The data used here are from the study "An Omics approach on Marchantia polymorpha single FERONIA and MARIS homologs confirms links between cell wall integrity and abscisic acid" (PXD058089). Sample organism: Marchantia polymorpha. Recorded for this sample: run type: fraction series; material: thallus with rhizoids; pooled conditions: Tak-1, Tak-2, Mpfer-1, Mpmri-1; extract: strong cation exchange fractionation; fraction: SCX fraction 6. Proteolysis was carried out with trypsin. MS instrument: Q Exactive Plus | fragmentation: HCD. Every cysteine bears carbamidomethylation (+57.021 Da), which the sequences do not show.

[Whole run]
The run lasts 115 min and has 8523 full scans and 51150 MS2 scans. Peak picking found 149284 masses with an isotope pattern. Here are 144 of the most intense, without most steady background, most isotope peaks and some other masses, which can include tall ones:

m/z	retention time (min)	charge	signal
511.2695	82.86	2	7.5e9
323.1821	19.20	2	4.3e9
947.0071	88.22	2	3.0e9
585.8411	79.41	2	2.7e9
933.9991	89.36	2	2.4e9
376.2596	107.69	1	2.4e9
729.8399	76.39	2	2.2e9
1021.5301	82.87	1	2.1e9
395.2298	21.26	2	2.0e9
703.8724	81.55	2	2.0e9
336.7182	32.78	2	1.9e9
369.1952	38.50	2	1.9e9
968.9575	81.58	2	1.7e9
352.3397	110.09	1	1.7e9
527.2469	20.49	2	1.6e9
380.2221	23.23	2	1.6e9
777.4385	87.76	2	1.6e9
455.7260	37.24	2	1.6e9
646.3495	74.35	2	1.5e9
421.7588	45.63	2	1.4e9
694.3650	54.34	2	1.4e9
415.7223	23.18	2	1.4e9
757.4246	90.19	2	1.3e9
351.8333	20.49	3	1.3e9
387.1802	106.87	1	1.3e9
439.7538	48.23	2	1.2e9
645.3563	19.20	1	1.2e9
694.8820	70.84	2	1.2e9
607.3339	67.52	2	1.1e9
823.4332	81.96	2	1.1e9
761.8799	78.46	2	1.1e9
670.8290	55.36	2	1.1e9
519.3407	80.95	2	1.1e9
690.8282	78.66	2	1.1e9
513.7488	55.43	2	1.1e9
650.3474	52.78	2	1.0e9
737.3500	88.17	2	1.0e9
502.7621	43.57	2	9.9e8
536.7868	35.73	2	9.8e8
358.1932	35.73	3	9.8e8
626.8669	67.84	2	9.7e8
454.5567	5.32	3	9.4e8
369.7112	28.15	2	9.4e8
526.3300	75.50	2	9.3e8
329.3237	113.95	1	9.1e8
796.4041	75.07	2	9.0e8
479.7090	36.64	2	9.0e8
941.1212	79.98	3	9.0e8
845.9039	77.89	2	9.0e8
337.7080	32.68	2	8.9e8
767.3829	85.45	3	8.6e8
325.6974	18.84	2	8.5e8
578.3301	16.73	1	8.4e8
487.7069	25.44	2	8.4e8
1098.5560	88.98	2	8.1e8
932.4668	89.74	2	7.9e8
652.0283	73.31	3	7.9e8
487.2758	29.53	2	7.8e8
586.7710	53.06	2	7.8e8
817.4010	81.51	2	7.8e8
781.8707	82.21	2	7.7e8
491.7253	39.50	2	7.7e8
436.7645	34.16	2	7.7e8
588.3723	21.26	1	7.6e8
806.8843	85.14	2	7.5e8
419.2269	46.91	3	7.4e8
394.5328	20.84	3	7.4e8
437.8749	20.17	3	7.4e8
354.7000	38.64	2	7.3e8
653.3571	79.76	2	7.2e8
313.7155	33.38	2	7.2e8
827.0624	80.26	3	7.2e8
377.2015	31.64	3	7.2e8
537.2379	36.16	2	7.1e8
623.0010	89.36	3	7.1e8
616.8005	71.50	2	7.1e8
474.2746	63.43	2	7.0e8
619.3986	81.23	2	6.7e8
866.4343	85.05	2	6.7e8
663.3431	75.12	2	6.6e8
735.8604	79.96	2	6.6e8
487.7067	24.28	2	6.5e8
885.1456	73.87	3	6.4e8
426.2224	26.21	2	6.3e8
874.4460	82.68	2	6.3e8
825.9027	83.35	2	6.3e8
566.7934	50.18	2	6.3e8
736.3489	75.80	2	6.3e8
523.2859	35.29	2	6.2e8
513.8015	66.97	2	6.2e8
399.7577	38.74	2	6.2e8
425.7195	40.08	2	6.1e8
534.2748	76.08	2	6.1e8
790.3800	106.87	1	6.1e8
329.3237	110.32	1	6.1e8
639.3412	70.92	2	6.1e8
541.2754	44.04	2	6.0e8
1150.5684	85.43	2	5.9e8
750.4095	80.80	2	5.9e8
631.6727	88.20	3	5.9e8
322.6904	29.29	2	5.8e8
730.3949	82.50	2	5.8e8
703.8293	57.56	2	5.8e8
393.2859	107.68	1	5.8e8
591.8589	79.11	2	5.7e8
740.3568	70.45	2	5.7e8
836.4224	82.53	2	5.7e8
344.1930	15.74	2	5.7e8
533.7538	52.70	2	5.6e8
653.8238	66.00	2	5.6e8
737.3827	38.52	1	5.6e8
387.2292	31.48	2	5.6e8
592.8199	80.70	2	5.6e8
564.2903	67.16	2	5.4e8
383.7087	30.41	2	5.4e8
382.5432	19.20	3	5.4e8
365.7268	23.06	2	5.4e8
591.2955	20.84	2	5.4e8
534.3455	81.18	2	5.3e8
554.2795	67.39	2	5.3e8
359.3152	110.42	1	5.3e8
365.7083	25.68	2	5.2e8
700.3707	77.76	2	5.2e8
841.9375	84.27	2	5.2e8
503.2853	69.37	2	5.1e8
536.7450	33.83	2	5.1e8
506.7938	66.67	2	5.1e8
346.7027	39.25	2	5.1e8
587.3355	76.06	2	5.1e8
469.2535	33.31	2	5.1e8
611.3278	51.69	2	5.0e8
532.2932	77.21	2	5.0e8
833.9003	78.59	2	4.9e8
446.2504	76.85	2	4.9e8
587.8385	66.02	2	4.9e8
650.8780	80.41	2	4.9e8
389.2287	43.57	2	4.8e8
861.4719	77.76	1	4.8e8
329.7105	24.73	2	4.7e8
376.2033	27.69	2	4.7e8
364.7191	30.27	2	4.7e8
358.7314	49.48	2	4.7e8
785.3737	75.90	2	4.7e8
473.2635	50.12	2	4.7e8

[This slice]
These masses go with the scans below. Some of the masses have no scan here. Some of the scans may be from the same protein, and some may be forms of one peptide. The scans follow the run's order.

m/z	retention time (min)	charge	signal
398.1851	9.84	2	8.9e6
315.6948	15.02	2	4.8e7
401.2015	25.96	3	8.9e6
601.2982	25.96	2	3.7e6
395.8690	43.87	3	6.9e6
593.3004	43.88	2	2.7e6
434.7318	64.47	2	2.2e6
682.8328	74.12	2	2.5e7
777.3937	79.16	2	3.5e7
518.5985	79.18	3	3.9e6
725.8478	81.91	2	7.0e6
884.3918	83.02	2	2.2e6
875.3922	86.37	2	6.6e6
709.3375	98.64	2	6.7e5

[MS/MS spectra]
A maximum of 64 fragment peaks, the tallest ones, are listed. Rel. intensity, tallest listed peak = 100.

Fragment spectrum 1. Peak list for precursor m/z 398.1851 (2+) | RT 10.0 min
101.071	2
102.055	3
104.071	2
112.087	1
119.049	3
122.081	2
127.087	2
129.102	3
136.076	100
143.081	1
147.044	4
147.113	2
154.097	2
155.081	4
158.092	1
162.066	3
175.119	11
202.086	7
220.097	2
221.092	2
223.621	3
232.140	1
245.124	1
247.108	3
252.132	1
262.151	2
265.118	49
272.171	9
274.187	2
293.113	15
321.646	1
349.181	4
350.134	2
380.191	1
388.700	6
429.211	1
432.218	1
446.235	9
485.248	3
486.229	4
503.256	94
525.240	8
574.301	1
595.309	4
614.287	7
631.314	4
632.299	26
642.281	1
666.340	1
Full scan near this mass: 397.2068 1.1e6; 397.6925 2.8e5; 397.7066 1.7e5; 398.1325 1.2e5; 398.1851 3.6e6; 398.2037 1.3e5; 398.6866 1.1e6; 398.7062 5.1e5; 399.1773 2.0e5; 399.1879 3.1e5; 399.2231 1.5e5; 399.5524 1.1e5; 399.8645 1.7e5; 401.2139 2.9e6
Rank 1: YEGPSSR
Estimated confidence: confident
Competing matches: nothing close
From: Xylose isomerase (MARPO_0030s0071, A0A2R6X8B0)
Fragment annotation:
E immonium: 102.055
R-NH3 immonium: 112.087
internal GP-CO: 127.087
Y immonium: 136.076
internal GP: 155.081
y(1)-NH3: 158.092
y(1): 175.119
y(4)++: 223.621
y(2)-NH3: 245.124
y(5)++: 252.132
y(2): 262.151
a(2): 265.118
b(2): 293.113
y(3): 349.181
b(3): 350.134
y(4)-NH3: 429.211
y(4): 446.235
y(5)-H2O: 485.248
y(5)-NH3: 486.229
y(5): 503.256
y(6)-H2O: 614.287
y(6): 632.299

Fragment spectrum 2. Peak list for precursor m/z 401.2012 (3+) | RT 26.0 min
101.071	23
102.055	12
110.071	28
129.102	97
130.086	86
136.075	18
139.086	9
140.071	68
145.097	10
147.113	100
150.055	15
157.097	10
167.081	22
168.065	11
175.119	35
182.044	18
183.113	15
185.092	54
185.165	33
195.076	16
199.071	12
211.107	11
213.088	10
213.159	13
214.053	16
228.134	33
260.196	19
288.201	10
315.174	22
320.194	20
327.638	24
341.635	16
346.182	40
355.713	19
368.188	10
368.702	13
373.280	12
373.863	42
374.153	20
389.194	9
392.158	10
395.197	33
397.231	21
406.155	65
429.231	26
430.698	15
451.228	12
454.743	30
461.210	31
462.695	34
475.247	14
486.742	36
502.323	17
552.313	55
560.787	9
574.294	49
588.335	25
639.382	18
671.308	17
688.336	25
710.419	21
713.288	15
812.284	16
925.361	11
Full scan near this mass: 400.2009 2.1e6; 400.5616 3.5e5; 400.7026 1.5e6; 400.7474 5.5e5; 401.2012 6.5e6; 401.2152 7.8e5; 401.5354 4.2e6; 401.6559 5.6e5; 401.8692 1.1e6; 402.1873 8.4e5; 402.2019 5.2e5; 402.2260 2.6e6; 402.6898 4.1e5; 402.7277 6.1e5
Rank 1: QTDM(ox)AHELIK
Estimated confidence: confident
Competing matches: nothing close
From: K Homology domain-containing protein (Mp_3g07780, A0AAF6AYH1)
Fragment annotation:
a(1): 101.071
E immonium: 102.055
H immonium: 110.071
y(1)-H2O: 129.102
y(1)-NH3: 130.086
y(1): 147.113
b(2)-NH3: 213.088
y(2): 260.196
y(5)++: 320.194
b(6)-H2O++: 341.635
y(6)++: 355.713
y(3): 373.280
precursor-H2O+++: 395.197
y(7)-CH4SO++: 397.231
b(7)-H2O++: 406.155
y(7)++: 429.231
internal AHEL: 451.228
y(8)-CH4SO++: 454.743
b(8)-H2O++: 462.695
y(8)++: 486.742
y(4): 502.323
y(5): 639.382
y(6): 710.419
b(7)-NH3: 812.284
Likely also present: LNLDGNR, charge 2, m/z 401.21; its peaks: y(1) 175.119, b(2) 228.134, y(3) 346.182, y(4) 461.210, y(5) 574.294, y(6) 688.336

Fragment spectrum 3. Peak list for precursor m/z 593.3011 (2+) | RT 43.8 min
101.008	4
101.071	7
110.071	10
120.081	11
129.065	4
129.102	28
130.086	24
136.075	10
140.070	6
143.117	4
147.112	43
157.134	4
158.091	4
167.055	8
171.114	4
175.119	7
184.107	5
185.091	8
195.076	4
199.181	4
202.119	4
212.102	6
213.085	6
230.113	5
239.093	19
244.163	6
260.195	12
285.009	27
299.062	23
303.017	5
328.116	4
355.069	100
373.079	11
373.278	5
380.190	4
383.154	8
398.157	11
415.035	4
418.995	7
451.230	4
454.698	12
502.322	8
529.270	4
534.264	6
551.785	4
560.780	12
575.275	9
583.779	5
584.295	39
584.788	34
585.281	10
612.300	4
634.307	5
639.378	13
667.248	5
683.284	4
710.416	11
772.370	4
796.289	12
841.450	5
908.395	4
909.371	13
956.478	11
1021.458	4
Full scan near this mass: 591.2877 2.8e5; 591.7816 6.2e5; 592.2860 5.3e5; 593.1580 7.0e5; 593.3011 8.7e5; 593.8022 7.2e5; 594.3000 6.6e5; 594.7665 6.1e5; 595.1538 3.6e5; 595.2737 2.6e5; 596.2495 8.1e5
Against scan 2, the neutral mass is about 15.99 Da lighter. Shared peaks include scan 2's y(1), y(2), y(3), y(4), y(5) and y(6).
Rank 1: QTDMAHELIK
Estimated confidence: confident
Competing matches: nothing close
From: K Homology domain-containing protein (Mp_3g07780, A0AAF6AYH1)
Fragment annotation:
a(1): 101.071
H immonium: 110.071
y(1)-H2O: 129.102
y(1)-NH3: 130.086
y(1): 147.112
a(2): 202.119
b(2)-H2O: 212.102
b(2)-NH3: 213.085
b(2): 230.113
y(2): 260.195
b(3)-NH3: 328.116
y(3): 373.278
internal HEL: 380.190
b(7)-H2O++: 398.157
internal AHEL: 451.230
b(8)-H2O++: 454.698
y(4): 502.322
y(9)++: 529.270
precursor-H2O++: 584.295
precursor-NH3++: 584.788
y(5): 639.378
b(6)-NH3: 667.248
y(6): 710.416
b(7)-NH3: 796.289
y(7): 841.450
b(8)-H2O: 908.395
b(8)-NH3: 909.371
y(8): 956.478

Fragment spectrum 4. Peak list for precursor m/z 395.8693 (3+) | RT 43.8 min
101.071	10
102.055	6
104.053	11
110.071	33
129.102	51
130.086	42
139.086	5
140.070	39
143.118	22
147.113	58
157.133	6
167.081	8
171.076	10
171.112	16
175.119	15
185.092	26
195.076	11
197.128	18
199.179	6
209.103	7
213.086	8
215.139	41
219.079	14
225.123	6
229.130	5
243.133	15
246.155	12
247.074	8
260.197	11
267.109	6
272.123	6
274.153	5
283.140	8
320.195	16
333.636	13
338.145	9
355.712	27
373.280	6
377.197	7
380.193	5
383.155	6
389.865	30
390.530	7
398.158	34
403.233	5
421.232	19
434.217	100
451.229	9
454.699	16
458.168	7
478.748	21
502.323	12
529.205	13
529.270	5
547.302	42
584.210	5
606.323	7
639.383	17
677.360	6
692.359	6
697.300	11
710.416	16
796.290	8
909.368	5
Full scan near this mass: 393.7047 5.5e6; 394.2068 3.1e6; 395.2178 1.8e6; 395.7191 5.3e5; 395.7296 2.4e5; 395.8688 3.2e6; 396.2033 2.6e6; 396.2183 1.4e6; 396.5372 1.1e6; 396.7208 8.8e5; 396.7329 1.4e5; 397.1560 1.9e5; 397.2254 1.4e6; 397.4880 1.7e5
Same neutral mass as scan 3, in a different charge state and at about the same time. Shared peaks include scan 3's y(1), y(2), y(3), y(4), y(5), y(6) and y(9)++.
Rank 1: QTDMAHELIK
Estimated confidence: confident
Competing matches: nothing close
From: K Homology domain-containing protein (Mp_3g07780, A0AAF6AYH1)
Fragment annotation:
a(1): 101.071
E immonium: 102.055
M immonium: 104.053
H immonium: 110.071
y(1)-H2O: 129.102
y(1)-NH3: 130.086
y(1): 147.113
internal AH: 209.103
b(2)-NH3: 213.086
internal EL-CO: 215.139
internal DM-CO: 219.079
internal EL-H2O: 225.123
internal EL: 243.133
internal DM: 247.074
y(2): 260.197
internal HE: 267.109
y(5)++: 320.195
b(6)-H2O++: 333.636
internal AHE: 338.145
y(6)++: 355.712
y(3): 373.280
internal HEL: 380.193
precursor-H2O+++: 389.865
b(7)-H2O++: 398.158
y(7)++: 421.232
internal AHEL: 451.229
b(8)-H2O++: 454.699
b(4)-H2O: 458.168
y(8)++: 478.748
y(4): 502.323
b(5)-H2O: 529.205
y(9)++: 529.270
y(5): 639.383
y(6): 710.416
b(7)-NH3: 796.290
b(8)-NH3: 909.368

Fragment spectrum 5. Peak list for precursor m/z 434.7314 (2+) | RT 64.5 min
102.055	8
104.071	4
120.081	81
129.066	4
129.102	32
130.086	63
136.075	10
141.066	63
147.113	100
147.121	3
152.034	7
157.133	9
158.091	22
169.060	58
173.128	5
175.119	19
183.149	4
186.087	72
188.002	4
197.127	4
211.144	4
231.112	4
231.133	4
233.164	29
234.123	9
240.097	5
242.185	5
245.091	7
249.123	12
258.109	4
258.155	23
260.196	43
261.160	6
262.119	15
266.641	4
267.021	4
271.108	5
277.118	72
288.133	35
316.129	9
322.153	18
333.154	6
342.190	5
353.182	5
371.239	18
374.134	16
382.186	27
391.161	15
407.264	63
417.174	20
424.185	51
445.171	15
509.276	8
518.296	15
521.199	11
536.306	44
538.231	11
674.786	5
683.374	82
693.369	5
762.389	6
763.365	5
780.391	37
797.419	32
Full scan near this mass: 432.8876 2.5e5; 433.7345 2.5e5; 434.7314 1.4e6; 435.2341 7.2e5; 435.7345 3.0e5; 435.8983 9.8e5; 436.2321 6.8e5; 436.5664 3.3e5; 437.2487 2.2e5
Rank 1: ANFEFIK
Estimated confidence: confident
Competing matches: nothing close
From: Xylose isomerase (MARPO_0030s0071, A0A2R6X8B0)
Fragment annotation:
E immonium: 102.055
F immonium: 120.081
y(1)-H2O: 129.102
y(1)-NH3: 130.086
y(1): 147.113
a(2): 158.091
b(2)-NH3: 169.060
b(2): 186.087
internal FI-CO: 233.164
internal NF-CO: 234.123
y(2)-H2O: 242.185
internal FE-CO: 249.123
y(2): 260.196
internal FI: 261.160
internal NF: 262.119
internal FE: 277.118
b(3)-NH3: 316.129
b(3): 333.154
y(5)++: 342.190
internal NFE: 391.161
y(3): 407.264
internal FEF: 424.185
b(4)-NH3: 445.171
y(4)-H2O: 518.296
y(4): 536.306
internal NFEF: 538.231
y(5): 683.374
y(6)-NH3: 780.391
y(6): 797.419

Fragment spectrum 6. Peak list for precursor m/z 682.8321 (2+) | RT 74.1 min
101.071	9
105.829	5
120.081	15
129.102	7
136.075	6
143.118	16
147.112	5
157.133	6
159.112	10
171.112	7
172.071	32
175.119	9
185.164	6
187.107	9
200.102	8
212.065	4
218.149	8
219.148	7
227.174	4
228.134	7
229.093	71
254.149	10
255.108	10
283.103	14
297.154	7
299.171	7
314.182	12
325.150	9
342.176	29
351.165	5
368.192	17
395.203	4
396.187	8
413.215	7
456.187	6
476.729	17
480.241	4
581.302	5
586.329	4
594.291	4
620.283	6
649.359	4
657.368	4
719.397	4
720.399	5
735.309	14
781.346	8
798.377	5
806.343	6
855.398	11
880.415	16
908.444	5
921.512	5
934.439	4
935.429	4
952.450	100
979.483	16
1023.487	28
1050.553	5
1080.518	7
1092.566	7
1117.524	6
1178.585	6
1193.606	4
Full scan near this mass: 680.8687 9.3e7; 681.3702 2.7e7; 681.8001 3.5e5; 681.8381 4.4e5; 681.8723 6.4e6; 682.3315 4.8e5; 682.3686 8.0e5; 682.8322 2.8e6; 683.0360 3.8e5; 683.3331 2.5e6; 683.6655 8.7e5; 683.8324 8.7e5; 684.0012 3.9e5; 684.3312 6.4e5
Rank 1: NGGLAPGGFNFDAK
Estimated confidence: confident
Competing matches: nothing close
From: Xylose isomerase (MARPO_0030s0071, A0A2R6X8B0)
Fragment annotation:
F immonium: 120.081
y(1)-H2O: 129.102
internal GL-CO: 143.118
y(1): 147.112
internal GL: 171.112
b(2): 172.071
b(3)-NH3: 212.065
y(2): 218.149
internal GGL: 228.134
b(3): 229.093
internal GGLA: 299.171
a(4): 314.182
b(4)-NH3: 325.150
b(4): 342.176
b(5)-H2O: 395.203
b(5)-NH3: 396.187
b(5): 413.215
y(9)++: 476.729
y(4): 480.241
y(5): 594.291
internal PGGFNF: 620.283
y(7)-NH3: 781.346
y(7): 798.377
y(8): 855.398
y(9)-H2O: 934.439
y(9)-NH3: 935.429
y(9): 952.450
y(10): 1023.487

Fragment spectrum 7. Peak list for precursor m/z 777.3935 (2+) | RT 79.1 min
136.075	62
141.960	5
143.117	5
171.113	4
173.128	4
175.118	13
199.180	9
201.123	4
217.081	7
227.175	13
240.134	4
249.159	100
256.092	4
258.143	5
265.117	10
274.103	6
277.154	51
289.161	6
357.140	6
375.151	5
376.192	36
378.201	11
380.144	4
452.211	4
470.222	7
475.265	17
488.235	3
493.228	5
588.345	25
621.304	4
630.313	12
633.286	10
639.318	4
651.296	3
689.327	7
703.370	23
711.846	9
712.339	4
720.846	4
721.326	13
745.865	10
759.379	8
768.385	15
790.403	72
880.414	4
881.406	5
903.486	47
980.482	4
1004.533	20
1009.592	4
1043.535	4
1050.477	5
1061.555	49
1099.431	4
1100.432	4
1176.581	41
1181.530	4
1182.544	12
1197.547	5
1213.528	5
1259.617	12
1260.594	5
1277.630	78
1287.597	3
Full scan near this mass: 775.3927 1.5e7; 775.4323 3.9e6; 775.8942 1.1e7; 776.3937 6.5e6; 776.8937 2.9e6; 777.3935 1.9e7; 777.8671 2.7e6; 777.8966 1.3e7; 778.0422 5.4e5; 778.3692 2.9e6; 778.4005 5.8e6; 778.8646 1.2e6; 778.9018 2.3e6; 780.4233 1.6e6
Rank 1: LYTDGTLSDLVSNR
Estimated confidence: confident
Competing matches: nothing close
From: Xylose isomerase (MARPO_0030s0071, A0A2R6X8B0)
Fragment annotation:
Y immonium: 136.075
internal LS-CO: 173.128
y(1): 175.118
internal LS: 201.123
internal TD: 217.081
a(2): 249.159
internal TDG-H2O: 256.092
internal YT: 265.117
internal TDG: 274.103
b(2): 277.154
y(2): 289.161
internal TDGT: 375.151
y(3): 376.192
b(3): 378.201
internal YTD: 380.144
y(4): 475.265
b(4): 493.228
y(5): 588.345
y(12)-H2O++: 630.313
b(6)-H2O: 633.286
y(12)++: 639.318
b(6): 651.296
y(6): 703.370
y(13)-H2O++: 711.846
y(13)-NH3++: 712.339
y(13)++: 720.846
precursor-H2O++: 768.385
y(7): 790.403
y(8): 903.486
y(9): 1004.533
y(10)-H2O: 1043.535
y(10): 1061.555
y(11): 1176.581
y(12)-H2O: 1259.617
y(12)-NH3: 1260.594
y(12): 1277.630

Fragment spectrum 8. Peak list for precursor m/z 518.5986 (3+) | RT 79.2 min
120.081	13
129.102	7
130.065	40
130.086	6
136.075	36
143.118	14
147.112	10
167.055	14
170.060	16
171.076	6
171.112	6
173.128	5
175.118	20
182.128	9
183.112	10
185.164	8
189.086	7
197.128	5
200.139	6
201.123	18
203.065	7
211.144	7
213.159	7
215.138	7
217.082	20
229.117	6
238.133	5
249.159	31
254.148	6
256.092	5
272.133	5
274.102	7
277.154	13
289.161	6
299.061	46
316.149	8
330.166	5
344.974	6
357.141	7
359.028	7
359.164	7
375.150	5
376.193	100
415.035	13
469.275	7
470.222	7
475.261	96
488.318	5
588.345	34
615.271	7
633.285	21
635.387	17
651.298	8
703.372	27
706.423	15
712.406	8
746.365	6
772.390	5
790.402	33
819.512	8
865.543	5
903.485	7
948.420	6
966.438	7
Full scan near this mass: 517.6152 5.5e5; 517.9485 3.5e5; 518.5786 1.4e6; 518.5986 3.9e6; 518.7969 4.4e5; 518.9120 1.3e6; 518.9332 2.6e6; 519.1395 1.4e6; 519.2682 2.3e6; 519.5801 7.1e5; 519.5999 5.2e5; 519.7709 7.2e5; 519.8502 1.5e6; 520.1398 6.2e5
The same neutral mass as scan 7, in a different charge state and at about the same time. Recurring here: scan 7's y(1), y(2), y(3), y(4), y(5), y(6), y(7) and y(8).
Rank 1: LYTDGTLSDLVSNR
Estimated confidence: confident
Competing matches: nothing close
From: Xylose isomerase (MARPO_0030s0071, A0A2R6X8B0)
Fragment annotation:
Y immonium: 136.075
internal LS-CO: 173.128
y(1): 175.118
internal LS-H2O: 183.112
internal LV-CO: 185.164
internal TD-CO: 189.086
internal TL-H2O: 197.128
internal LS: 201.123
internal SD: 203.065
internal LV: 213.159
internal TL: 215.138
internal TD: 217.082
internal DL: 229.117
y(4)++: 238.133
a(2): 249.159
internal TDG-H2O: 256.092
y(2)-NH3: 272.133
internal TDG: 274.102
b(2): 277.154
y(2): 289.161
internal LSD: 316.149
y(3)-NH3: 359.164
internal TDGT: 375.150
y(3): 376.193
y(4): 475.261
y(5): 588.345
b(6)-H2O: 633.285
b(6): 651.298
y(6): 703.372
b(7)-H2O: 746.365
y(7)-H2O: 772.390
y(7): 790.402
y(8): 903.485
b(9)-H2O: 948.420
b(9): 966.438

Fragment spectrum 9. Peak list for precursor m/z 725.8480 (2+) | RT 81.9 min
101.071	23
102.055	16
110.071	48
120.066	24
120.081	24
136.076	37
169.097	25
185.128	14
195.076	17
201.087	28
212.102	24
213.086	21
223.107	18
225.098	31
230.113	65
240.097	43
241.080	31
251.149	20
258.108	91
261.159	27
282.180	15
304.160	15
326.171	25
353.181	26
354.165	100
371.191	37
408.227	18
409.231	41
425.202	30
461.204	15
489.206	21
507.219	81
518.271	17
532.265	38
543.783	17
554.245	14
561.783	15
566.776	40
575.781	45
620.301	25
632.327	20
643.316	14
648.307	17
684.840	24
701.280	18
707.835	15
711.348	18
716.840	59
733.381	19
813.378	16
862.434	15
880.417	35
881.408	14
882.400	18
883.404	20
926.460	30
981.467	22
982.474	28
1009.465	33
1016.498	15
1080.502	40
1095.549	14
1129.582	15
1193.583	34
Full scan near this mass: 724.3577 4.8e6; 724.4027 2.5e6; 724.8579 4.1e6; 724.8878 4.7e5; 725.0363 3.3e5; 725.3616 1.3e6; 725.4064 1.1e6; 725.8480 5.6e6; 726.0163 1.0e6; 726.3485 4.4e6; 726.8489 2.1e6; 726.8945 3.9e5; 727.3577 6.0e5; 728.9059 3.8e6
Rank 1: QELAEM(ox)ILHSYT
Estimated confidence: confident
Competing matches: nothing close
From: Xylose isomerase (MARPO_0030s0071, A0A2R6X8B0)
Fragment annotation:
a(1): 101.071
y(1)-H2O: 102.055
H immonium: 110.071
y(1): 120.066
Y immonium: 136.076
internal LA: 185.128
internal AE: 201.087
internal HS: 225.098
a(2): 230.113
b(2)-H2O: 240.097
b(2)-NH3: 241.080
internal LH: 251.149
b(2): 258.108
b(3)-H2O: 353.181
b(3)-NH3: 354.165
b(3): 371.191
b(4)-NH3: 425.202
internal LAEM(ox): 461.204
y(4)-H2O: 489.206
y(4): 507.219
b(9)-H2O++: 532.265
b(5)-NH3: 554.245
b(10)-H2O++: 575.781
y(5): 620.301
b(6)-NH3: 701.280
precursor-H2O++: 716.840
y(6): 733.381
b(7)-H2O: 813.378
y(7): 880.417
b(8)-H2O: 926.460
y(8): 1009.465
y(9)-CH4SO: 1016.498
y(9): 1080.502
y(10)-CH4SO: 1129.582
y(10): 1193.583

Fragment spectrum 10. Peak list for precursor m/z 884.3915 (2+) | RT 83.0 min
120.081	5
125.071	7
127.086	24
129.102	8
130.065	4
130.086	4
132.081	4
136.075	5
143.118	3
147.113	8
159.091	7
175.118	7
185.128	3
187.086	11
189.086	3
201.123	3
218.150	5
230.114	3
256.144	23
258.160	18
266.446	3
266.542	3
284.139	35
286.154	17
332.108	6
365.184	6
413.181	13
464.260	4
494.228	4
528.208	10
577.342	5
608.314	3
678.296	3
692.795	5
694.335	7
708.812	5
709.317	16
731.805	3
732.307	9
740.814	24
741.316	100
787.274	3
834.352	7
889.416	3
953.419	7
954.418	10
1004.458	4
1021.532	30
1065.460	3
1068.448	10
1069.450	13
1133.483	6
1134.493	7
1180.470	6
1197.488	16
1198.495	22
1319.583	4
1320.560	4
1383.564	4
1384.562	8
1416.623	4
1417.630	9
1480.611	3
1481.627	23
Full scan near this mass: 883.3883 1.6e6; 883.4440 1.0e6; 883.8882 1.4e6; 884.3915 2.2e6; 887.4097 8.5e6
Rank 1: VWPWEDGSDSLEM(ox)AK selected as M+2
Estimated confidence: confident
Competing matches: nothing close
From: Xylose isomerase (MARPO_0030s0071, A0A2R6X8B0)
Fragment annotation:
y(1)-H2O: 129.102
y(1)-NH3: 130.086
y(1): 147.113
W immonium: 159.091
y(2)-NH3: 201.123
y(2): 218.150
a(2): 258.160
b(2): 286.154
y(3): 365.184
internal PWE: 413.181
y(4): 494.228
internal PWED: 528.208
y(6): 694.335
y(13)-CH4SO++: 708.812
y(13)-CH4SO++ 13C: 709.317
y(13)-H2O++: 731.805
y(13)-NH3++: 732.307
y(13)++: 740.814
y(13)++ 13C: 741.316
y(9)-CH4SO: 889.416
y(9): 953.419
y(9) 13C: 954.418
y(10): 1068.448
y(10) 13C: 1069.450
y(11)-CH4SO: 1133.483
y(11)-CH4SO 13C: 1134.493
y(11)-NH3: 1180.470
y(11): 1197.488
y(11) 13C: 1198.495
y(12): 1383.564
y(12) 13C: 1384.562
y(13)-CH4SO: 1416.623
y(13)-CH4SO 13C: 1417.630
y(13): 1480.611

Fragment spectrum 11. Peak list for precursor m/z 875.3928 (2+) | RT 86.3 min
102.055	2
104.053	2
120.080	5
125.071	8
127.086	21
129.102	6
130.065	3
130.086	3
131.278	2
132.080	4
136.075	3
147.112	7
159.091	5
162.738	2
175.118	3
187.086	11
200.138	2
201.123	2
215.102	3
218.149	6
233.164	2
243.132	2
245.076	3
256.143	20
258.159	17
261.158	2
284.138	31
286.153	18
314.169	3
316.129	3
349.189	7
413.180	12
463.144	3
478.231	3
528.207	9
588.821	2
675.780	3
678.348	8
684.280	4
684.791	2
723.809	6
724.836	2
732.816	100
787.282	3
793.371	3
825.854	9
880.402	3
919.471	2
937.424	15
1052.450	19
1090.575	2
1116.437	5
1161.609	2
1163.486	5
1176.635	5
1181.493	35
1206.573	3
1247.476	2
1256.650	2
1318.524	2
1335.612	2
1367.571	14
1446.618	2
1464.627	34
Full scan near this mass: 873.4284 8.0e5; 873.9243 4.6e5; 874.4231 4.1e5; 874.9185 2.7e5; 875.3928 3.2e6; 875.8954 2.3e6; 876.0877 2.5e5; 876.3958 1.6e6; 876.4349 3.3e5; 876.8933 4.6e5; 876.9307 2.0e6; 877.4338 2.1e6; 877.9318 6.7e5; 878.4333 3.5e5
Rank 1: VWPWEDGSDSLEMAK
Estimated confidence: confident
Competing matches: nothing close
From: Xylose isomerase (MARPO_0030s0071, A0A2R6X8B0)
Fragment annotation:
E immonium: 102.055
M immonium: 104.053
y(1)-H2O: 129.102
y(1)-NH3: 130.086
y(1): 147.112
W immonium: 159.091
y(2)-H2O: 200.138
y(2)-NH3: 201.123
y(2): 218.149
internal LE: 243.132
internal ED: 245.076
internal WP-CO: 256.143
a(2): 258.159
internal WP: 284.138
b(2): 286.153
internal WE: 316.129
y(3): 349.189
internal PWE: 413.180
y(4): 478.231
internal PWED: 528.207
y(12)-NH3++: 675.780
y(6): 678.348
y(13)-H2O++: 723.809
y(13)++: 732.816
y(7): 793.371
y(14)++: 825.854
y(8): 880.402
y(9): 937.424
y(10): 1052.450
y(11)-H2O: 1163.486
y(11): 1181.493
y(12): 1367.571
y(13)-H2O: 1446.618
y(13): 1464.627

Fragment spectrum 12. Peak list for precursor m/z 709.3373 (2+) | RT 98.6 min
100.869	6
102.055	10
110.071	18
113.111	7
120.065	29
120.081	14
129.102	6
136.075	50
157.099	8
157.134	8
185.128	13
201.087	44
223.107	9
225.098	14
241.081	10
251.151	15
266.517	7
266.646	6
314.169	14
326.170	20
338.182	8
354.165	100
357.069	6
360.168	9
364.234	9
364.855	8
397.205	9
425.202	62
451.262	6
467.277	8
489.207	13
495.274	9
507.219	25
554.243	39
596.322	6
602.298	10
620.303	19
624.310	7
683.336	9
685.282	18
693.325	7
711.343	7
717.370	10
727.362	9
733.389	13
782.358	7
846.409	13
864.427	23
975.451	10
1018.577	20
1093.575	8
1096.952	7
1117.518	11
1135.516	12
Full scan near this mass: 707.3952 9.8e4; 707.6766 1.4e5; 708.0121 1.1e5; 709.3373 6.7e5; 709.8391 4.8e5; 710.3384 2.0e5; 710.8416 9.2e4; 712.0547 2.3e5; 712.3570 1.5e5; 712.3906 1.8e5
Relative to scan 9, the neutral mass is about 33.02 Da lighter. The peaks in common include that scan's y(1), y(4), y(5) and y(6).
Rank 1: (pyro)-QELAEMILHSYT
Estimated confidence: confident
Competing matches: nothing close
From: Xylose isomerase (MARPO_0030s0071, A0A2R6X8B0)
Fragment annotation:
y(1)-H2O: 102.055
H immonium: 110.071
y(1): 120.065
Y immonium: 136.075
internal LA-CO: 157.134
internal LA: 185.128
internal AE: 201.087
internal HS: 225.098
b(2): 241.081
internal LH: 251.151
internal ELA: 314.169
a(3): 326.170
internal LHS: 338.182
b(3): 354.165
internal ILH: 364.234
a(4): 397.205
b(4): 425.202
internal ILHS: 451.262
y(4)-H2O: 489.207
internal MILH: 495.274
y(4): 507.219
b(5): 554.243
y(5): 620.303
b(6): 685.282
y(6): 733.389
y(7)-H2O: 846.409
y(7): 864.427
y(8)-H2O: 975.451

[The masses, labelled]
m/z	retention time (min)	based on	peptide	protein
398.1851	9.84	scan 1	YEGPSSR	Xylose isomerase (A0A2R6X8B0)
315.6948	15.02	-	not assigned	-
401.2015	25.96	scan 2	QTDM(ox)AHELIK	K Homology domain-containing protein (A0AAF6AYH1)
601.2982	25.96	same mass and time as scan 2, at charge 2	QTDM(ox)AHELIK	K Homology domain-containing protein (A0AAF6AYH1)
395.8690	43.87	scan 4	QTDMAHELIK	K Homology domain-containing protein (A0AAF6AYH1)
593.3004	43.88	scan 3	QTDMAHELIK	K Homology domain-containing protein (A0AAF6AYH1)
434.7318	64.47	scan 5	ANFEFIK	Xylose isomerase (A0A2R6X8B0)
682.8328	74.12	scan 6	NGGLAPGGFNFDAK	Xylose isomerase (A0A2R6X8B0)
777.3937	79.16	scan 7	LYTDGTLSDLVSNR	Xylose isomerase (A0A2R6X8B0)
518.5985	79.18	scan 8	LYTDGTLSDLVSNR	Xylose isomerase (A0A2R6X8B0)
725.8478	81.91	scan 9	QELAEM(ox)ILHSYT	Xylose isomerase (A0A2R6X8B0)
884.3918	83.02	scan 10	VWPWEDGSDSLEM(ox)AK selected as M+2	Xylose isomerase (A0A2R6X8B0)
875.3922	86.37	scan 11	VWPWEDGSDSLEMAK	Xylose isomerase (A0A2R6X8B0)
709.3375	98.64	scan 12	(pyro)-QELAEMILHSYT	Xylose isomerase (A0A2R6X8B0)

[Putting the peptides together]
- Scans 1, 5, 6, 7, 8, 9, 10, 11 and 12: 6 peptides of Xylose isomerase (MARPO_0030s0071, A0A2R6X8B0). These scans cover residues 70-76, 123-137, 142-148, 385-398, 430-443 and 482-493 of its 493 residues.